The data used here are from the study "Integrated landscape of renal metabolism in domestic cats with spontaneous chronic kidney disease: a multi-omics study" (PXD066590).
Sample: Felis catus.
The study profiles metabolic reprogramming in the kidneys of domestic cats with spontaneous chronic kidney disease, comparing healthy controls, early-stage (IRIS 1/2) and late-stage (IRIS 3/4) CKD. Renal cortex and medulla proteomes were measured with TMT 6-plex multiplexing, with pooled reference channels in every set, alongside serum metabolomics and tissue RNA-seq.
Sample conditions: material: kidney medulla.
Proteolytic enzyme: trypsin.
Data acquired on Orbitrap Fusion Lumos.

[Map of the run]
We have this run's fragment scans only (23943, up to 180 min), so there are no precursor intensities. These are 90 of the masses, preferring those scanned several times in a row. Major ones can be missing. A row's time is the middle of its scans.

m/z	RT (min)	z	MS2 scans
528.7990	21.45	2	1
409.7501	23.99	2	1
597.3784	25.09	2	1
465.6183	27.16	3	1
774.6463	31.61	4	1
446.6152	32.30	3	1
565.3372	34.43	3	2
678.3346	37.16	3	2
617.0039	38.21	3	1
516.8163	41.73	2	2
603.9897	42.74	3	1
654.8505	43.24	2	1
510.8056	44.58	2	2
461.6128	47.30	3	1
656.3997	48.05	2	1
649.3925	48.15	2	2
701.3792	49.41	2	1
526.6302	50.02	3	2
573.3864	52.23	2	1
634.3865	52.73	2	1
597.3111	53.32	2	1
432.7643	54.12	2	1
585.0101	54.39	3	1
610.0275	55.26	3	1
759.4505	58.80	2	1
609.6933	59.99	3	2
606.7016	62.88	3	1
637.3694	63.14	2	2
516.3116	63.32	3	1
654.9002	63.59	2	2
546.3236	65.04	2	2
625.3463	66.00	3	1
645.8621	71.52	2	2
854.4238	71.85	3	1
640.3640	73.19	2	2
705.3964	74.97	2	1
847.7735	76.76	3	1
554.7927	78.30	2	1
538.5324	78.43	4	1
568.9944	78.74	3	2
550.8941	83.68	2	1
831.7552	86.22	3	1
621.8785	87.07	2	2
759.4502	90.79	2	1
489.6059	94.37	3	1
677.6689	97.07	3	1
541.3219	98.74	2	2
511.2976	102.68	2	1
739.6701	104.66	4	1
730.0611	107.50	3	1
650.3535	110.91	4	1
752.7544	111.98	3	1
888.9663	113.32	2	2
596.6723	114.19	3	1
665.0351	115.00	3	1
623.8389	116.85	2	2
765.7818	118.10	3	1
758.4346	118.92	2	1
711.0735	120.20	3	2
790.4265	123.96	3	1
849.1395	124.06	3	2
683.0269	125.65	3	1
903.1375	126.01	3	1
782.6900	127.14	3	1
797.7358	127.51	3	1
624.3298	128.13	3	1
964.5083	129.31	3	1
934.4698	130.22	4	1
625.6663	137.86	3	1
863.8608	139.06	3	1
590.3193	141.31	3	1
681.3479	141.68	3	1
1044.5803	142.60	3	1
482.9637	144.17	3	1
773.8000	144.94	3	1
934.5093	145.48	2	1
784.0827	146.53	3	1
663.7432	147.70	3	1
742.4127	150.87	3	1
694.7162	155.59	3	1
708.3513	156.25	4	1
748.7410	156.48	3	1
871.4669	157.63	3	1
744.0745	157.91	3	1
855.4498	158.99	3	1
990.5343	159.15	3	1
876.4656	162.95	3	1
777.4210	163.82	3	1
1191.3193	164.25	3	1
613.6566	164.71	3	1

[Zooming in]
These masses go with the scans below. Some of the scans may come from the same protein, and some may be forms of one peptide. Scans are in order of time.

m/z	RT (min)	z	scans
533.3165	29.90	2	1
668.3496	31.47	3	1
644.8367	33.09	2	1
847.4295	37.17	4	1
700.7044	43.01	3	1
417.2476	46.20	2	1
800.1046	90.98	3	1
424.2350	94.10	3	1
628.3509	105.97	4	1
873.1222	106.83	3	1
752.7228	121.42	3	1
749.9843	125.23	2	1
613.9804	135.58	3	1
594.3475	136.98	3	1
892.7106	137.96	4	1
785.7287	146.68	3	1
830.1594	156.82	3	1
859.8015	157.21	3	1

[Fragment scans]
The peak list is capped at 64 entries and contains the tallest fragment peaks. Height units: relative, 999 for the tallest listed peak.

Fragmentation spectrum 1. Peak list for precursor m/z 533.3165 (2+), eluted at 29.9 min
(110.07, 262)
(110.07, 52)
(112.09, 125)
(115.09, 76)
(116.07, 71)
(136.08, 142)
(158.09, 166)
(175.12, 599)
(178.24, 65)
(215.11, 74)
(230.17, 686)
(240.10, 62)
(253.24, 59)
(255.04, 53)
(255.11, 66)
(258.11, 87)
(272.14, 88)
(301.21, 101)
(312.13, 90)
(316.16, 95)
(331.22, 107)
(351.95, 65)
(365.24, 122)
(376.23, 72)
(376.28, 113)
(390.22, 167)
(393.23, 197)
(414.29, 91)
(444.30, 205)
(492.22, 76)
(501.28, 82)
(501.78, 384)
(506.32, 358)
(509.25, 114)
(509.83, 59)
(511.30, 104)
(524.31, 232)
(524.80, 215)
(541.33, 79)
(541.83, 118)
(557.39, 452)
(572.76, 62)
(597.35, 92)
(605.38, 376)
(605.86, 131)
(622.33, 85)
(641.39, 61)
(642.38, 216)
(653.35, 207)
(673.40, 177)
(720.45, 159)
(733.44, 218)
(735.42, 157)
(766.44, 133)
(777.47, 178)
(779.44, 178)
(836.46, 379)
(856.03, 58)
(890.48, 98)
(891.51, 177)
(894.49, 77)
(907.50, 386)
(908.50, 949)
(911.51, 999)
Matched peaks:
175.12	y1+ +R
509.25	y4+ +YGN
622.33	y5+ +I
735.42	y6+ +I
331.22	b1+ +[+229.1629]-T
444.30	b2+ +I
557.39	b3+ +I
720.45	b4+ +Y
777.47	b5+ +G
891.51	b6+ +N
158.09	y1-NH3+
272.14	y2-NH3+
492.22	y4-NH3+
524.31	p-H2O++
524.80	p-NH3++
112.09	imm(R-NH3)
136.08	imm(Y)
230.17	intact tag
Candidate: [+229.1629]-TIIYGNR (prob. 99%)
Source protein: Ig lambda variable (A0A291NHB1)

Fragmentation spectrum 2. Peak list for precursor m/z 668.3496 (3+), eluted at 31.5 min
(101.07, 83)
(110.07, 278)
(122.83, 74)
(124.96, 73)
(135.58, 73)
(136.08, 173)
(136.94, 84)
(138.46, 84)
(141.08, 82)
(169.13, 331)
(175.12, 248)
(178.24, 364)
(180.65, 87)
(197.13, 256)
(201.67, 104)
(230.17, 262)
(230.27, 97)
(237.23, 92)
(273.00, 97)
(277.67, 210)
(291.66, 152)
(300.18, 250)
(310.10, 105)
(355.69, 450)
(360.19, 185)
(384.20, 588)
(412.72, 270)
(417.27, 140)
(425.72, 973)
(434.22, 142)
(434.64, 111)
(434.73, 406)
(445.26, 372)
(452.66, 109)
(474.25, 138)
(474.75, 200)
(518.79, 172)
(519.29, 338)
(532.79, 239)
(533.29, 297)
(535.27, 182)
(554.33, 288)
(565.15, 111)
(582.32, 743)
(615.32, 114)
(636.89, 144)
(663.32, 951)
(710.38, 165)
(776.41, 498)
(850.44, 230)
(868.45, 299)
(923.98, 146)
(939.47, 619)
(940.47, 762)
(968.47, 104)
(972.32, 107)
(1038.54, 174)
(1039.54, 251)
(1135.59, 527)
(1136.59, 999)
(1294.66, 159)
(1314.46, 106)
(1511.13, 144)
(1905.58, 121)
Matched peaks:
175.12	y1+ +R
434.22	y4+ +AGM
535.27	y5+ +T
663.32	y7+ +GA
776.41	y8+ +L
939.47	y9+ +Y
1038.54	y10+ +V
1135.59	y11+ +P
445.26	b2+ +[+229.1629]-SQ
582.32	b3+ +H
291.66	b3++
710.38	b4+ +Q
355.69	b4++
384.20	b5++ +G
868.45	b6+ +T
434.73	b6++
532.79	b8++ +PV
850.44	b6-H2O+
425.72	b6-H2O++
474.25	b7-H2O++
417.27	a2+
554.33	a3+
169.13	int PV-CO
197.13	int PV
360.19	int PVY
101.07	imm(Q)
110.07	imm(H)
136.08	imm(Y)
230.17	intact tag
533.29	b8++ iso1
Candidate: [+229.1629]-SQHQGTPVYLGATAGMR (prob. 99%)
Source protein: Ectonucleoside triphosphate diphosphohydrolase 1 (ENTPD1, A0ABI7WXF9)

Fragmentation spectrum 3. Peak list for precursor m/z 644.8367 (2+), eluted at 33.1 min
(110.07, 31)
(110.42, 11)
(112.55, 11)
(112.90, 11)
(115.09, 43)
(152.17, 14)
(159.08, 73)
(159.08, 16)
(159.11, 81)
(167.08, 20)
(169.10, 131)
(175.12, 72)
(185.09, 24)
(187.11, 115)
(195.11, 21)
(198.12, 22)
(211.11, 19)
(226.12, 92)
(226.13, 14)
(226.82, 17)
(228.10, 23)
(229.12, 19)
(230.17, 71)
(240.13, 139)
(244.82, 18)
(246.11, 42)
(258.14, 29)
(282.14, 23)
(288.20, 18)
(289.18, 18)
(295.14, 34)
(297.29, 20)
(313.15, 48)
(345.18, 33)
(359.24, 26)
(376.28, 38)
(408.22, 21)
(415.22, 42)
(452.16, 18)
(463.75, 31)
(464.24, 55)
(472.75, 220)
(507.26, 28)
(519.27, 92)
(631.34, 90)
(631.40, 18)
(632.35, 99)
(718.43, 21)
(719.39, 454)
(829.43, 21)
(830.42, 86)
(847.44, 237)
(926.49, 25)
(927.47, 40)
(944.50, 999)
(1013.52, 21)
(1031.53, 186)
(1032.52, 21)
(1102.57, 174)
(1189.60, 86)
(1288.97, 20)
Matched peaks:
175.12	y1+ +R
288.20	y2+ +L
359.24	y3+ +A
519.27	y4+ +C[+57.0215]
632.35	y5+ +L
719.39	y6+ +S
847.44	y7+ +Q
944.50	y8+ +P
472.75	y8++
1031.53	y9+ +S
1102.57	y10+ +A
1189.60	y11+ +S
187.11	b2+ +VS
258.14	b3+ +A
345.18	b4+ +S
829.43	y7-H2O+
830.42	y7-NH3+
415.22	y7-H2O++
926.49	y8-H2O+
927.47	y8-NH3+
463.75	y8-H2O++
464.24	y8-NH3++
1013.52	y9-H2O+
507.26	y9-H2O++
169.10	b2-H2O+
240.13	b3-H2O+
159.11	a2+
159.08	int SA
167.08	int SP-H2O
185.09	int SP
198.12	int PQ-CO
226.12	int PQ
228.10	int SAS-H2O
246.11	int SAS
295.14	int SPQ-H2O
313.15	int SPQ
Candidate: VSASPQSLC[+57.0215]ALR (prob. 99%)
Source protein: Alpha-2-macroglobulin (A2M, A0ABI7YCN6)

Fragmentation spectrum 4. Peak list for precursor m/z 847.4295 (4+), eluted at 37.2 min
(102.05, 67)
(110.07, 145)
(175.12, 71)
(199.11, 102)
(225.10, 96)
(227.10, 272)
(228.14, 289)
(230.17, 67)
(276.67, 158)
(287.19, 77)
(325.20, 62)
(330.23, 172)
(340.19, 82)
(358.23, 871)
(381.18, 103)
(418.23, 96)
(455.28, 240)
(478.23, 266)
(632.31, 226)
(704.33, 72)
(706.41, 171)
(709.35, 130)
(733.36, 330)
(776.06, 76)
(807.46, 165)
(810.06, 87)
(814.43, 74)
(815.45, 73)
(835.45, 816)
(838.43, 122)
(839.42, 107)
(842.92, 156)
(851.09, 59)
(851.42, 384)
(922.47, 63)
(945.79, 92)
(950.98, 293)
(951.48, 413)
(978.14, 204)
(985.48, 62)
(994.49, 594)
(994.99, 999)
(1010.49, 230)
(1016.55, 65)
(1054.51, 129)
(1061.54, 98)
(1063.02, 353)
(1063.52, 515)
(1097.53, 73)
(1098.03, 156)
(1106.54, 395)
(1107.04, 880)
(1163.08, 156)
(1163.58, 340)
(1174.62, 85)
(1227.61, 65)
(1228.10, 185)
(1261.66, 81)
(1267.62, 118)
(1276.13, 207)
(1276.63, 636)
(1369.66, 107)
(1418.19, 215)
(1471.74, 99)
Matched peaks: no ion series assigned
Candidate: none found
A peptide near this m/z would explain some peaks: [+229.1629]-GAPPPGEPELSHSGSERPEQTGLLTGGASGGAR, 4+, precursor 847.18. Ions: y1+ 175.12, b2+ 358.23, b3+ 455.28, y8+ 632.31, b6+ 706.41, y9+ 733.36, b7+ 835.45, y12+ 1016.55, b9+ 1061.54, b10+ 1174.62, b11+ 1261.66, y16+ 1471.74

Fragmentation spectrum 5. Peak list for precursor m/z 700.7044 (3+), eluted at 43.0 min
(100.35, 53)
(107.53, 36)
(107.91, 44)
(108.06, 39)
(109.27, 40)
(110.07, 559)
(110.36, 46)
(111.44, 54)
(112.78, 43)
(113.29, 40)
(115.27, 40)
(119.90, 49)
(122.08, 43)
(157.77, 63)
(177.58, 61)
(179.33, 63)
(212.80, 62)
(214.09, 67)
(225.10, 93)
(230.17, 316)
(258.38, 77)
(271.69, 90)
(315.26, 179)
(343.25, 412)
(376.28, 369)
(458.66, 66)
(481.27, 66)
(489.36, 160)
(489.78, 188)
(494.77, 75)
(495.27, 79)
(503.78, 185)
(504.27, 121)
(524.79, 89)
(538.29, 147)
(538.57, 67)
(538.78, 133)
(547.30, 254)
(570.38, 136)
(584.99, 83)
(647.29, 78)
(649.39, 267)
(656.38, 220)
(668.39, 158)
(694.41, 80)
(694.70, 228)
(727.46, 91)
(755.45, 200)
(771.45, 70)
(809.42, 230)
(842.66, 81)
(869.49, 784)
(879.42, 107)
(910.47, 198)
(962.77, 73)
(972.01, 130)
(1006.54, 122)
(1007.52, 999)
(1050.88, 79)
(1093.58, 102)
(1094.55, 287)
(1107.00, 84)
Matched peaks:
376.28	y1+ +K[+229.1629]
489.36	y2+ +L
649.39	y3+ +C[+57.0215]
809.42	y4+ +C[+57.0215]
910.47	y5+ +T
1007.52	y6+ +P
504.27	y6++
1094.55	y7+ +S
879.42	y13++
343.25	b1+ +[+229.1629]-I
656.38	b4+ +PES
755.45	b5+ +V
869.49	b6+ +N
1006.54	b7+ +H
503.78	b7++
1093.58	b8+ +S
547.30	b8++
494.77	b7-H2O++
495.27	b7-NH3++
538.29	b8-H2O++
538.78	b8-NH3++
315.26	a1+
727.46	a5+
694.70	p-H2O+++
225.10	int HS
110.07	imm(H)
230.17	intact tag
Candidate: [+229.1629]-IPESVNHSPTC[+57.0215]C[+57.0215]LK[+229.1629] (prob. 99%)
Source protein: C-C motif chemokine (CCL16, A0ABI7YZ07)

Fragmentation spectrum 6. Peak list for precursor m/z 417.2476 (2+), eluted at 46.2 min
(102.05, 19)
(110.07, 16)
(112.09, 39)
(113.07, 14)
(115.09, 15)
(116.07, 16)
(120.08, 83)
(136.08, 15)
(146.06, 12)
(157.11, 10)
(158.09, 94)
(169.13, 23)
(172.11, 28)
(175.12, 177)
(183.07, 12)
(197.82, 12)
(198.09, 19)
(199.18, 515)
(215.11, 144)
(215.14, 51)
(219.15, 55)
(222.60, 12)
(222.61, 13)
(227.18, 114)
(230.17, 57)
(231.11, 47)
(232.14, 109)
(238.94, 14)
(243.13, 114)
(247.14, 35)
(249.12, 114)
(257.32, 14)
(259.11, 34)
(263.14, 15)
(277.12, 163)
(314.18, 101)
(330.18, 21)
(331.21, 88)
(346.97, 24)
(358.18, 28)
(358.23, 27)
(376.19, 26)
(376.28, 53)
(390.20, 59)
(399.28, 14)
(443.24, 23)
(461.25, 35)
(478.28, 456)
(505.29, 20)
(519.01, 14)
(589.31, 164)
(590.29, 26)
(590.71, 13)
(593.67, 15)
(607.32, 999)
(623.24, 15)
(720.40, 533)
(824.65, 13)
Matched peaks: no ion series assigned
Candidate: not identified

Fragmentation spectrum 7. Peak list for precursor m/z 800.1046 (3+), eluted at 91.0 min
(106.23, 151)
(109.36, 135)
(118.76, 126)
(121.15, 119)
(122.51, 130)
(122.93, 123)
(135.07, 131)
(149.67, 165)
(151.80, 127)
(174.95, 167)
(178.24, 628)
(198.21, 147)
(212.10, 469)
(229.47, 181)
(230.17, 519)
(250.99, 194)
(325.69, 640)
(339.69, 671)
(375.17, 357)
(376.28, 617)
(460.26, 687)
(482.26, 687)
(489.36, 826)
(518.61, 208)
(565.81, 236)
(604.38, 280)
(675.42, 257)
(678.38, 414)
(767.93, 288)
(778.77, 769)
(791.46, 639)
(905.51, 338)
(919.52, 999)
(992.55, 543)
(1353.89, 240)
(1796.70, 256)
Matched peaks:
376.28	y1+ +K[+229.1629]
489.36	y2+ +I
604.38	y3+ +D
675.42	y4+ +A
905.51	y6+ +TE
992.55	y7+ +S
482.26	b2+ +[+229.1629]-DH
678.38	b4+ +PV
339.69	b4++
791.46	b5+ +I
919.52	b6+ +Q
460.26	b6++
565.81	b8++ +PN
212.10	int PN
375.17	int PNY
230.17	intact tag
Candidate: [+229.1629]-DHPVIQPNYLSTEADIK[+229.1629] (prob. 99%)
Source protein: Choline dehydrogenase (CHDH, A0ABI7ZAN6)

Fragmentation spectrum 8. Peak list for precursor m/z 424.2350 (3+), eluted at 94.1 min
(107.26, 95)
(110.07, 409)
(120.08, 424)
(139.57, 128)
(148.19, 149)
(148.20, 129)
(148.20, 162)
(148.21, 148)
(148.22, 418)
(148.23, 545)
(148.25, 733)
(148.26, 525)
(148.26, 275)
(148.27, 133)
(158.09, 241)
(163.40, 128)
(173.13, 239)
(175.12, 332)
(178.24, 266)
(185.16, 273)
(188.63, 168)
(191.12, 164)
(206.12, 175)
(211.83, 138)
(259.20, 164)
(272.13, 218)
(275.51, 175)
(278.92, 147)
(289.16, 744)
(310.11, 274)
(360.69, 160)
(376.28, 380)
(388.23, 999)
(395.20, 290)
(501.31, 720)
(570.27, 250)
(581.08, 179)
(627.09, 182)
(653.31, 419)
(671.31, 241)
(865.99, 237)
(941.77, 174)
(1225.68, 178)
Matched peaks:
175.12	y1+ +R
289.16	y3+ +GG
388.23	y4+ +V
501.31	y5+ +L
310.11	b3+ +HGD
570.27	b5+ +IF
671.31	b6+ +T
158.09	y1-NH3+
272.13	y3-NH3+
653.31	b6-H2O+
110.07	imm(H)
120.08	imm(F)
Candidate: HGDIFTVLVGGR (prob. 99%)
Source protein: Prostacyclin synthase (PTGIS, A0ABI7XVQ9)

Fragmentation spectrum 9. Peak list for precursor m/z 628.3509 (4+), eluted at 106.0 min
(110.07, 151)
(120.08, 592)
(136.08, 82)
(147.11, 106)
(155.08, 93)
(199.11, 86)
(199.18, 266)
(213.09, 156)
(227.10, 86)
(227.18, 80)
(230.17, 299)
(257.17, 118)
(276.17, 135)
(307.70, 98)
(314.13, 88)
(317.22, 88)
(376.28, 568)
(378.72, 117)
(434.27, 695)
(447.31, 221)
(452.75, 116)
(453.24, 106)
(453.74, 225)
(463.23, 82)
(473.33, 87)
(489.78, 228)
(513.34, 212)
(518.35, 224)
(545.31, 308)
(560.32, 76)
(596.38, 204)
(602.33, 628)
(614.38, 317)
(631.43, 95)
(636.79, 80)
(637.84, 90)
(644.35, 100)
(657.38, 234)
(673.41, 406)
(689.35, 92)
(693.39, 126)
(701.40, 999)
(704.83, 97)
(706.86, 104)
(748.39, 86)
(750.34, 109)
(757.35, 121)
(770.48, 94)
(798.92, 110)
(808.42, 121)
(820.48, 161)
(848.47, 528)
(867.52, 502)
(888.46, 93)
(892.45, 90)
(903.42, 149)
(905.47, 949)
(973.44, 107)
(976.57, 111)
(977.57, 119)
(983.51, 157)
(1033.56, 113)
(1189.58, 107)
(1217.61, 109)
Matched peaks:
376.28	y1+ +K[+229.1629]
513.34	y2+ +H
257.17	y2++
614.38	y3+ +T
307.70	y3++
770.48	y5+ +GV
867.52	y6+ +P
434.27	y6++
227.18	b2+ +IL
983.51	b8+
1217.61	b10+ +FS
489.78	y7-H2O++
199.18	a2+
110.07	imm(H)
120.08	imm(F)
230.17	intact tag
Candidate: ILELNREDFSVVVEPGVTHK[+229.1629] (prob. 90%)
Source protein: D-lactate dehydrogenase (cytochrome) (LDHD, A0ABI7W2B1)

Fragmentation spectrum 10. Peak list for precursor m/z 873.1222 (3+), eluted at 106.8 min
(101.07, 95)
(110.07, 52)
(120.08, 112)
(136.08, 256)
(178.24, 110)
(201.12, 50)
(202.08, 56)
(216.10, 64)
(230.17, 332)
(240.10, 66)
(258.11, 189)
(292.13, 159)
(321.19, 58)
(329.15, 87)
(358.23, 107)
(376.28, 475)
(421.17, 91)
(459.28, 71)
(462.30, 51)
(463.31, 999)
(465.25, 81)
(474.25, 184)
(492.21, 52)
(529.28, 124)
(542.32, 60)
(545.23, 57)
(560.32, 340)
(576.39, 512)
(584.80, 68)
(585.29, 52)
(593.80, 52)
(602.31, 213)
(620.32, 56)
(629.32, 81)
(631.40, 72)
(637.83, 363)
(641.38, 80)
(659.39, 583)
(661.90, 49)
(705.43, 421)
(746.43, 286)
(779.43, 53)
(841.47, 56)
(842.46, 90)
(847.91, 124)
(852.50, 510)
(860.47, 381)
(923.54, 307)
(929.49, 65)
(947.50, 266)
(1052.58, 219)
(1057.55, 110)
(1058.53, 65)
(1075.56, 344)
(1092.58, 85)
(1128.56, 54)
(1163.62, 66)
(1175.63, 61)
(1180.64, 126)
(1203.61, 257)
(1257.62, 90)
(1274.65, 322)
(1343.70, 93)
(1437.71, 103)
Matched peaks:
376.28	y1+ +K[+229.1629]
463.31	y2+ +S
576.39	y3+ +I
705.43	y4+ +E
852.50	y5+ +F
923.54	y6+ +A
1052.58	y7+ +E
1180.64	y8+ +Q
1343.70	y9+ +Y
358.23	b1+ +[+229.1629]-Q
459.28	b2+ +T
560.32	b3+ +T
659.39	b4+ +V
746.43	b5+ +S
860.47	b6+ +N
947.50	b7+ +S
1075.56	b8+ +Q
1203.61	b9+ +Q
1274.65	b10+ +A
1437.71	b11+ +Y
1163.62	y8-NH3+
542.32	b3-H2O+
641.38	b4-H2O+
842.46	b6-H2O+
929.49	b7-H2O+
1057.55	b8-H2O+
1058.53	b8-NH3+
1257.62	b10-NH3+
631.40	a4+
1175.63	a9+
201.12	int TV
202.08	int SN
216.10	int SQ
240.10	int QE-H2O
258.11	int QE
292.13	int YQ
329.15	int QEA
421.17	int YQE
492.21	int AYQE
101.07	imm(Q)
120.08	imm(F)
136.08	imm(Y)
230.17	intact tag
Candidate: [+229.1629]-QTTVSNSQQAYQEAFEISK[+229.1629] (prob. 99%)
Source protein: 14-3-3 domain-containing protein (YWHAB, A0ABI7YDN1)

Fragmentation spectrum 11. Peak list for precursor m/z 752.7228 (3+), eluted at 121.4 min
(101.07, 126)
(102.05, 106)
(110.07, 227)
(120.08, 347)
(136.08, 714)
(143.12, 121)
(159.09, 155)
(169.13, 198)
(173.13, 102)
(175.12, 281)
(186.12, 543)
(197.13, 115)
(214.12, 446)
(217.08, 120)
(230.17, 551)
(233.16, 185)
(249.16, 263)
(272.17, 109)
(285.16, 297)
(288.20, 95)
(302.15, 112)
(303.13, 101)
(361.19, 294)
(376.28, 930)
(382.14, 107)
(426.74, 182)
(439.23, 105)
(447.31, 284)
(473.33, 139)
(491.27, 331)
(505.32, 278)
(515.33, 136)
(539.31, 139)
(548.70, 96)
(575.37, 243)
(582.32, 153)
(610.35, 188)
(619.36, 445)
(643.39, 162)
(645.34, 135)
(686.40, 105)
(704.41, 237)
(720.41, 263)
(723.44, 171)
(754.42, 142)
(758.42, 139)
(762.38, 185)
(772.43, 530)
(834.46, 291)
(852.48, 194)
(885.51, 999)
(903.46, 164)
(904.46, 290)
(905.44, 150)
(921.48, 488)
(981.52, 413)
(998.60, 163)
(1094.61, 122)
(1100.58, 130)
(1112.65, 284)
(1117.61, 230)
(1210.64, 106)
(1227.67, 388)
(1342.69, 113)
Matched peaks:
376.28	y1+ +K[+229.1629]
505.32	y2+ +E
619.36	y3+ +N
720.41	y4+ +T
834.46	y5+ +N
921.48	y6+ +S
1117.61	y8+ +PV
214.12	b2+ +NV
361.19	b3+ +F
645.34	b6+ +ING
758.42	b7+ +I
904.46	y6-NH3+
1100.58	y8-NH3+
186.12	a2+
285.16	int ING
303.13	int SNT
382.14	int MYS
102.05	imm(E)
120.08	imm(F)
136.08	imm(Y)
230.17	intact tag
Candidate: NVFINGIMYSPVSNTNEK[+229.1629] (prob. 99%)
Source protein: Alpha-2-macroglobulin (A2M, A0ABI7YCN6)

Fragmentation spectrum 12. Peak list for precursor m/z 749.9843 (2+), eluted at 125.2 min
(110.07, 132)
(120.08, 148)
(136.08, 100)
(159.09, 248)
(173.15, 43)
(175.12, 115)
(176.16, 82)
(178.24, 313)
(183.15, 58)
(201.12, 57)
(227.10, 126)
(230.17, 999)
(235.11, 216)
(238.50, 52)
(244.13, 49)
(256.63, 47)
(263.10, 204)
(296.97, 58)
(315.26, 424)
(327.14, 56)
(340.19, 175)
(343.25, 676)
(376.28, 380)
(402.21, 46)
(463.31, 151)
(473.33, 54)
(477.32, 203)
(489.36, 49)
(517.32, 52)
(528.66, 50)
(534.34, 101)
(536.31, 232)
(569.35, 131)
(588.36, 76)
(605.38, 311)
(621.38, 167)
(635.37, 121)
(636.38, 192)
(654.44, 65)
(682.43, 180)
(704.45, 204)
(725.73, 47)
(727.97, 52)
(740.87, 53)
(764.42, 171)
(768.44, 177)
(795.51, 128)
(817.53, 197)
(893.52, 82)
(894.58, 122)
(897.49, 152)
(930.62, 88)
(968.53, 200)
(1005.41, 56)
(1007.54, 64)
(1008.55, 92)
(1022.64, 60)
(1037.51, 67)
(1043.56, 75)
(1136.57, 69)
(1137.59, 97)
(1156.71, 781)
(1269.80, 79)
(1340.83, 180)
Matched peaks:
376.28	y1+ +K[+229.1629]
477.32	y2+ +T
605.38	y3+ +Q
704.45	y4+ +V
817.53	y5+ +L
930.62	y6+ +I
1156.71	y8+ +PE
343.25	b1+ +[+229.1629]-L
569.35	b3+ +PE
682.43	b4+ +I
795.51	b5+ +L
894.58	b6+ +V
1022.64	b7+ +Q
588.36	y3-NH3+
315.26	a1+
654.44	a4+
340.19	int PEI
230.17	intact tag
Candidate: [+229.1629]-LPEILVQTK[+229.1629] (prob. 99%)
Source protein: D-lactate dehydrogenase (cytochrome) (LDHD, A0ABI7W2B1)

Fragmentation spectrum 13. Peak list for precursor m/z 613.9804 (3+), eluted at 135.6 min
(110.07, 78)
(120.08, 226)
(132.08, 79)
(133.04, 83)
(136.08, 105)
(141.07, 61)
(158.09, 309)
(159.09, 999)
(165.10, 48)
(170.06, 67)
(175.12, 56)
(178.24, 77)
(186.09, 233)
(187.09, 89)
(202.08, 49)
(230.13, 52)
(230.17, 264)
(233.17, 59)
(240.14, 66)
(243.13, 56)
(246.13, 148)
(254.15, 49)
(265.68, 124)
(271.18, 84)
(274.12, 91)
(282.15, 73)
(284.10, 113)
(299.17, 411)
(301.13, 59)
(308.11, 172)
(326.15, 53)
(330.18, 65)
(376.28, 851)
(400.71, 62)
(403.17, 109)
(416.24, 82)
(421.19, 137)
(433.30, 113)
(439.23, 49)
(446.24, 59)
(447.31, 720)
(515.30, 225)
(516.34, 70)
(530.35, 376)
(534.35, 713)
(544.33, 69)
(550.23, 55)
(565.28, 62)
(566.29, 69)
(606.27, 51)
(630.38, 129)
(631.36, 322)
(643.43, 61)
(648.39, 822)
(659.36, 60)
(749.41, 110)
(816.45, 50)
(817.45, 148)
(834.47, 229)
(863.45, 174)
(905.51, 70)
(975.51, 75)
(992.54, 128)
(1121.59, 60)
Matched peaks:
376.28	y1+ +K[+229.1629]
447.31	y2+ +A
534.35	y3+ +S
648.39	y4+ +N
834.47	y5+ +W
905.51	y6+ +A
992.54	y7+ +S
1121.59	y8+ +E
863.45	y13++
186.09	b2+ +NA
299.17	b3+ +L
446.24	b4+ +F
606.27	b5+ +C[+57.0215]
516.34	y3-H2O+
630.38	y4-H2O+
631.36	y4-NH3+
816.45	y5-H2O+
817.45	y5-NH3+
975.51	y7-NH3+
282.15	b3-NH3+
158.09	a2+
271.18	a3+
202.08	int NS
243.13	int LE
246.13	int C[+57.0215]L-CO
274.12	int C[+57.0215]L
301.13	int WN
308.11	int FC[+57.0215]
403.17	int C[+57.0215]LE
421.19	int LFC[+57.0215]
550.23	int FC[+57.0215]LE
120.08	imm(F)
133.04	imm(C(cam))
159.09	imm(W)
230.17	intact tag
Candidate: NALFC[+57.0215]LESAWNSAK[+229.1629] (prob. 99%)
Source protein: Alpha-2-macroglobulin (A2M, A0ABI7YCN6)

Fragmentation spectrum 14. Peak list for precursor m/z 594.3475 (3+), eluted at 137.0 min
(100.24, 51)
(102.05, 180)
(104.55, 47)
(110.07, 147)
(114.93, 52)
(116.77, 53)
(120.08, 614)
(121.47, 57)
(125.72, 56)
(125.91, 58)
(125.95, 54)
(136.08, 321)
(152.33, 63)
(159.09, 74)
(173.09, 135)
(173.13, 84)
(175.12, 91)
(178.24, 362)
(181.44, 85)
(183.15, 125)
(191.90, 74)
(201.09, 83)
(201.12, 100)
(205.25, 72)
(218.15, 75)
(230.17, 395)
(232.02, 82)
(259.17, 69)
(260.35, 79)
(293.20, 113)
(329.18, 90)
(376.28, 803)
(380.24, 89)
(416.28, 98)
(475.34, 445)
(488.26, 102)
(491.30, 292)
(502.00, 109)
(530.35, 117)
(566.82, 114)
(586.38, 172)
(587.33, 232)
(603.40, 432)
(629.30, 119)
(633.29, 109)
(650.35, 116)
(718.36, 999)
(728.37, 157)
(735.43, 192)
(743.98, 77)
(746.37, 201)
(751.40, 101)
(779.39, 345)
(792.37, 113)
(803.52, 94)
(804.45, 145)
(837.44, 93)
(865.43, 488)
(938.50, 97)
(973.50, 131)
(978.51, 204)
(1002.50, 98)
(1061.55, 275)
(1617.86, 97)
Matched peaks:
376.28	y1+ +K[+229.1629]
475.34	y2+ +V
603.40	y3+ +Q
803.52	y5+ +TV
488.26	b2+ +[+229.1629]-EE
587.33	b3+ +V
718.36	b4+ +M
865.43	b5+ +F
978.51	b6+ +L
586.38	y3-NH3+
1061.55	b7-H2O+
837.44	a5+
173.13	int TV-CO
201.12	int TV
329.18	int TVQ
102.05	imm(E)
120.08	imm(F)
230.17	intact tag
Candidate: [+229.1629]-EEVMFLTVQVK[+229.1629] (prob. 99%)
Source protein: Alpha-2-macroglobulin (A2M, A0ABI7YCN6)
Probably co-isolated: [+229.1629]-SWFEPLVQDM[+15.9949]QR, 3+, precursor 594.30. Ions: y1+ 175.12, b3+ 650.35, b4+ 779.39, y6+ 792.37, y8+ 1002.50

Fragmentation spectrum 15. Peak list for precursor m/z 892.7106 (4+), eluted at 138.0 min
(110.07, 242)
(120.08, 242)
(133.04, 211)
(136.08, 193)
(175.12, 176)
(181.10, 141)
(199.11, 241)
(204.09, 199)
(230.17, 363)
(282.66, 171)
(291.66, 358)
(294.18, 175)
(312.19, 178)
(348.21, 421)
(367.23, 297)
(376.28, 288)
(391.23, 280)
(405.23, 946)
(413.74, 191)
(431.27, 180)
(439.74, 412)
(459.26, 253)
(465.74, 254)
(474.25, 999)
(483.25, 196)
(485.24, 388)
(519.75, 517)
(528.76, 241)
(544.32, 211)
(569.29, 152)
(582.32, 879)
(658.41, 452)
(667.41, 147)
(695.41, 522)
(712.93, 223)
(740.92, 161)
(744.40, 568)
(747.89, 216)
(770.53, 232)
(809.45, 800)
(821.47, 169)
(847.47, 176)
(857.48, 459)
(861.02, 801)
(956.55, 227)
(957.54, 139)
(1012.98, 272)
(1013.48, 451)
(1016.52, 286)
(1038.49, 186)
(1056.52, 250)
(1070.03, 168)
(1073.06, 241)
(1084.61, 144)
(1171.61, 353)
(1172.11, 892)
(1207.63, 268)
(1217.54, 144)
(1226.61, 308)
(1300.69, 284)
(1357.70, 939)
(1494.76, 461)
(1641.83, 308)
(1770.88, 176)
Matched peaks:
175.12	y1+ +R
544.32	y4+ +QLQ
744.40	y6+ +AE
857.48	y7+ +L
956.55	y8+ +V
1084.61	y9+ +Q
1300.69	y11+ +SE
1357.70	y12+ +G
1494.76	y13+ +H
747.89	y13++
1641.83	y14+ +F
1770.88	y15+ +E
1171.61	y20++
367.23	b1+ +[+229.1629]-H
582.32	b3+ +SQ
291.66	b3++
695.41	b4+ +L
348.21	b4++
809.45	b5+ +N
405.23	b5++
485.24	b6++ +C[+57.0215]
1056.52	b7+ +S
528.76	b7++
1226.61	b9+ +VA
282.66	b3-H2O++
1038.49	b7-H2O+
519.75	b7-H2O++
569.29	b8-H2O++
667.41	a4+
181.10	int PT-H2O
199.11	int PT
294.18	int PTL-H2O
312.19	int PTL
459.26	int PTLF
110.07	imm(H)
120.08	imm(F)
133.04	imm(C(cam))
230.17	intact tag
1172.11	y20++ iso1
Candidate: [+229.1629]-HSQLNC[+57.0215]SVAPTLFLEFHGSEQVLAEQLQR (prob. 99%)
Source protein: D-lactate dehydrogenase (cytochrome) (LDHD, A0ABI7W2B1)

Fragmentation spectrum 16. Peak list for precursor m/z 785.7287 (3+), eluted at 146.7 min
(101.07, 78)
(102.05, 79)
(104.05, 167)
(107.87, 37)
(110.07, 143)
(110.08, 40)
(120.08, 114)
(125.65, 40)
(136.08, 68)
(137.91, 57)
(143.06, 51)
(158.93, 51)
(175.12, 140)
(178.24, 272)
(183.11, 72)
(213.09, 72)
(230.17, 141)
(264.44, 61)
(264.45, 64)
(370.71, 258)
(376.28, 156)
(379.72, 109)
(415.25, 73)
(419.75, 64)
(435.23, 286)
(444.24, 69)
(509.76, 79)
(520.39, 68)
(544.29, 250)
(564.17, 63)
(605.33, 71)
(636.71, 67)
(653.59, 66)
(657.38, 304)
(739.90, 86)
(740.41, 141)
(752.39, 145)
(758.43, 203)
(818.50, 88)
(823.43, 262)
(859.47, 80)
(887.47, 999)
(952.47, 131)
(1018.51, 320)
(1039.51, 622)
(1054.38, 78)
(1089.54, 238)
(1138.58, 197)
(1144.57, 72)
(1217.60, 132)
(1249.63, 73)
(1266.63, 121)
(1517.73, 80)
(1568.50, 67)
Matched peaks:
175.12	y1+ +R
605.33	y5+
752.39	y6+ +F
823.43	y7+ +A
952.47	y8+ +E
1039.51	y9+ +S
1138.58	y10+ +V
1266.63	y11+ +Q
415.25	b2+ +[+229.1629]-GQ
544.29	b3+ +E
657.38	b4+ +L
758.43	b5+ +T
887.47	b6+ +E
1018.51	b7+ +M
1089.54	b8+ +A
1217.60	b9+ +Q
740.41	b5-H2O+
859.47	a6+
101.07	imm(Q)
102.05	imm(E)
104.05	imm(M)
120.08	imm(F)
230.17	intact tag
Candidate: [+229.1629]-GQELTEMAQVSEAFTETVR (prob. 99%)
Source protein: Alpha-2-macroglobulin (A2M, A0ABI7YCN6)

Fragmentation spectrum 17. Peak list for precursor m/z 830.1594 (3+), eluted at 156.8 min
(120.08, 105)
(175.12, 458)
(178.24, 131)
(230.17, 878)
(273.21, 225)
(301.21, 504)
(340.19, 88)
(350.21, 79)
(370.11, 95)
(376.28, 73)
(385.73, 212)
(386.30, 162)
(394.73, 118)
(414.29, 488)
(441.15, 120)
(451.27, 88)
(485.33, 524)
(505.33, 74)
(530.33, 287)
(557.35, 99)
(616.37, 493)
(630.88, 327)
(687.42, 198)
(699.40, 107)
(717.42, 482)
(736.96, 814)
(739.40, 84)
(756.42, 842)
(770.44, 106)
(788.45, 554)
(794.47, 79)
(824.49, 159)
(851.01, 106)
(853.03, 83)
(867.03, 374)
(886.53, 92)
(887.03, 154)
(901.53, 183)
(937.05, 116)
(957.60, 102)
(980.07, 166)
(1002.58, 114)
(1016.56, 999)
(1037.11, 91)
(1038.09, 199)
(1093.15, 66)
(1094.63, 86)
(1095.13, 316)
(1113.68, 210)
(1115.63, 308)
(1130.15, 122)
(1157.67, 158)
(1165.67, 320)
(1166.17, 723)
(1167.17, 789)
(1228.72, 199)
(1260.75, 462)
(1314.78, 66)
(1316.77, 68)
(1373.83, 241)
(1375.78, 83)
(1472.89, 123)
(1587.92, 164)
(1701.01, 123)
Matched peaks:
175.12	y1+ +R
530.33	y4+ +LLE
756.42	y6+ +PE
1113.68	y7+ +K[+229.1629]
557.35	y7++
1260.75	y8+ +F
630.88	y8++
1373.83	y9+ +I
687.42	y9++
1472.89	y10+ +V
736.96	y10++
1587.92	y11+ +D
794.47	y11++
1701.01	y12+ +L
851.01	y12++
886.53	y13++ +A
937.05	y14++ +T
1002.58	y15++ +M
1038.09	y16++ +A
1094.63	y17++ +L
301.21	b1+ +[+229.1629]-A
414.29	b2+ +L
485.33	b3+ +A
616.37	b4+ +M
717.42	b5+ +T
788.45	b6+ +A
901.53	b7+ +L
1016.56	b8+ +D
1115.63	b9+ +V
1228.72	b10+ +I
1375.78	b11+ +F
867.03	b12++ +K[+229.1629]
980.07	b14++ +PE
1093.15	b16++ +LL
1157.67	b17++ +E
739.40	y6-NH3+
699.40	b5-H2O+
770.44	b6-H2O+
273.21	a1+
386.30	a2+
824.49	p-NH3+++
340.19	int PEL
505.33	int FK[+229.1629]
120.08	imm(F)
230.17	intact tag
887.03	y13++ iso1
Candidate: [+229.1629]-ALAMTALDVIFK[+229.1629]PELLER (prob. 99%)
Source protein: Xaa-Arg dipeptidase (PM20D2, A0ABI7XM68)

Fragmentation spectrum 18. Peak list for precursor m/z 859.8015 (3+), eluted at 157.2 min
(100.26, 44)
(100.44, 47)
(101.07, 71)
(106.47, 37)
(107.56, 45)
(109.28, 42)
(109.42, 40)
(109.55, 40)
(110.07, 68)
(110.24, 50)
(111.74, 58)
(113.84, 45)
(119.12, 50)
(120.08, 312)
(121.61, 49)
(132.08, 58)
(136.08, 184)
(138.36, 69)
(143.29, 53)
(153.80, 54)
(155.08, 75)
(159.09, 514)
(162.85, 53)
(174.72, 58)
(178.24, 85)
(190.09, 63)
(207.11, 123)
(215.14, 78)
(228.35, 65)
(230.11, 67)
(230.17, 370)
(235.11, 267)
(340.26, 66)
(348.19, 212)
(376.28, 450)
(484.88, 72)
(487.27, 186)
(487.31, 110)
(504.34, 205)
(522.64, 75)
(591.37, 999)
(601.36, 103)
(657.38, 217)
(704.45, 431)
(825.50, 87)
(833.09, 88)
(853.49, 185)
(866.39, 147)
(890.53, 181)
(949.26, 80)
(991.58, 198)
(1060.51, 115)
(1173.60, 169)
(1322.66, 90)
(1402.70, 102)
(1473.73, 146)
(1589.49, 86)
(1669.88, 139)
Matched peaks:
376.28	y1+ +K[+229.1629]
504.34	y2+ +Q
591.37	y3+ +S
704.45	y4+ +L
890.53	y5+ +W
991.58	y6+ +T
235.11	b2+ +AY
348.19	b3+ +I
1060.51	b9+
1173.60	b10+ +I
1402.70	b12+ +TQ
1473.73	b13+ +A
487.31	y2-NH3+
207.11	a2+
215.14	int IT
230.11	int TQ
101.07	imm(Q)
110.07	imm(H)
120.08	imm(F)
136.08	imm(Y)
159.09	imm(W)
230.17	intact tag
Candidate: AYIFIDEAHITQALTWLSQK[+229.1629] (prob. 99%)
Source protein: Alpha-2-macroglobulin (A2M, A0ABI7YCN6)

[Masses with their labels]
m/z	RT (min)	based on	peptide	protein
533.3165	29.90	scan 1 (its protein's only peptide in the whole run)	[+229.1629]-TIIYGNR	Ig lambda variable (A0A291NHB1) (rests on one peptide)
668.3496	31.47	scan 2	[+229.1629]-SQHQGTPVYLGATAGMR	ENTPD1
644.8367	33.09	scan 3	VSASPQSLC[+57.0215]ALR	A2M
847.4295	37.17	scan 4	unlabelled	-
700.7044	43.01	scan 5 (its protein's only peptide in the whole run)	[+229.1629]-IPESVNHSPTC[+57.0215]C[+57.0215]LK[+229.1629]	CCL16 (rests on one peptide)
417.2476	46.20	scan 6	unlabelled	-
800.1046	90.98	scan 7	[+229.1629]-DHPVIQPNYLSTEADIK[+229.1629]	CHDH
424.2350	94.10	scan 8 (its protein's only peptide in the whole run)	HGDIFTVLVGGR	PTGIS (rests on one peptide)
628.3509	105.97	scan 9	ILELNREDFSVVVEPGVTHK[+229.1629]	LDHD
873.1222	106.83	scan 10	[+229.1629]-QTTVSNSQQAYQEAFEISK[+229.1629]	YWHAB
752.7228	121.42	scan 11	NVFINGIMYSPVSNTNEK[+229.1629]	A2M
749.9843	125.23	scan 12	[+229.1629]-LPEILVQTK[+229.1629]	LDHD
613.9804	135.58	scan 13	NALFC[+57.0215]LESAWNSAK[+229.1629]	A2M
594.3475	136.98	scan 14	[+229.1629]-EEVMFLTVQVK[+229.1629]	A2M
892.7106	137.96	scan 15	[+229.1629]-HSQLNC[+57.0215]SVAPTLFLEFHGSEQVLAEQLQR	LDHD
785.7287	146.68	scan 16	[+229.1629]-GQELTEMAQVSEAFTETVR	A2M
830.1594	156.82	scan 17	[+229.1629]-ALAMTALDVIFK[+229.1629]PELLER	PM20D2
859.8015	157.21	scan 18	AYIFIDEAHITQALTWLSQK[+229.1629]	A2M

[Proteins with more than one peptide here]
- Scans 3, 11, 13, 14, 16 and 18: 6 peptides of Alpha-2-macroglobulin (A2M, A0ABI7YCN6). These scans cover residues 87-97, 576-587, 638-655, 706-724, 1044-1063 and 1113-1126 of its 1464 residues.
- Scans 9, 12 and 15: 3 peptides of D-lactate dehydrogenase (cytochrome) (LDHD, A0ABI7W2B1). These scans cover residues 258-277, 426-454 and 511-519 of its 620 residues.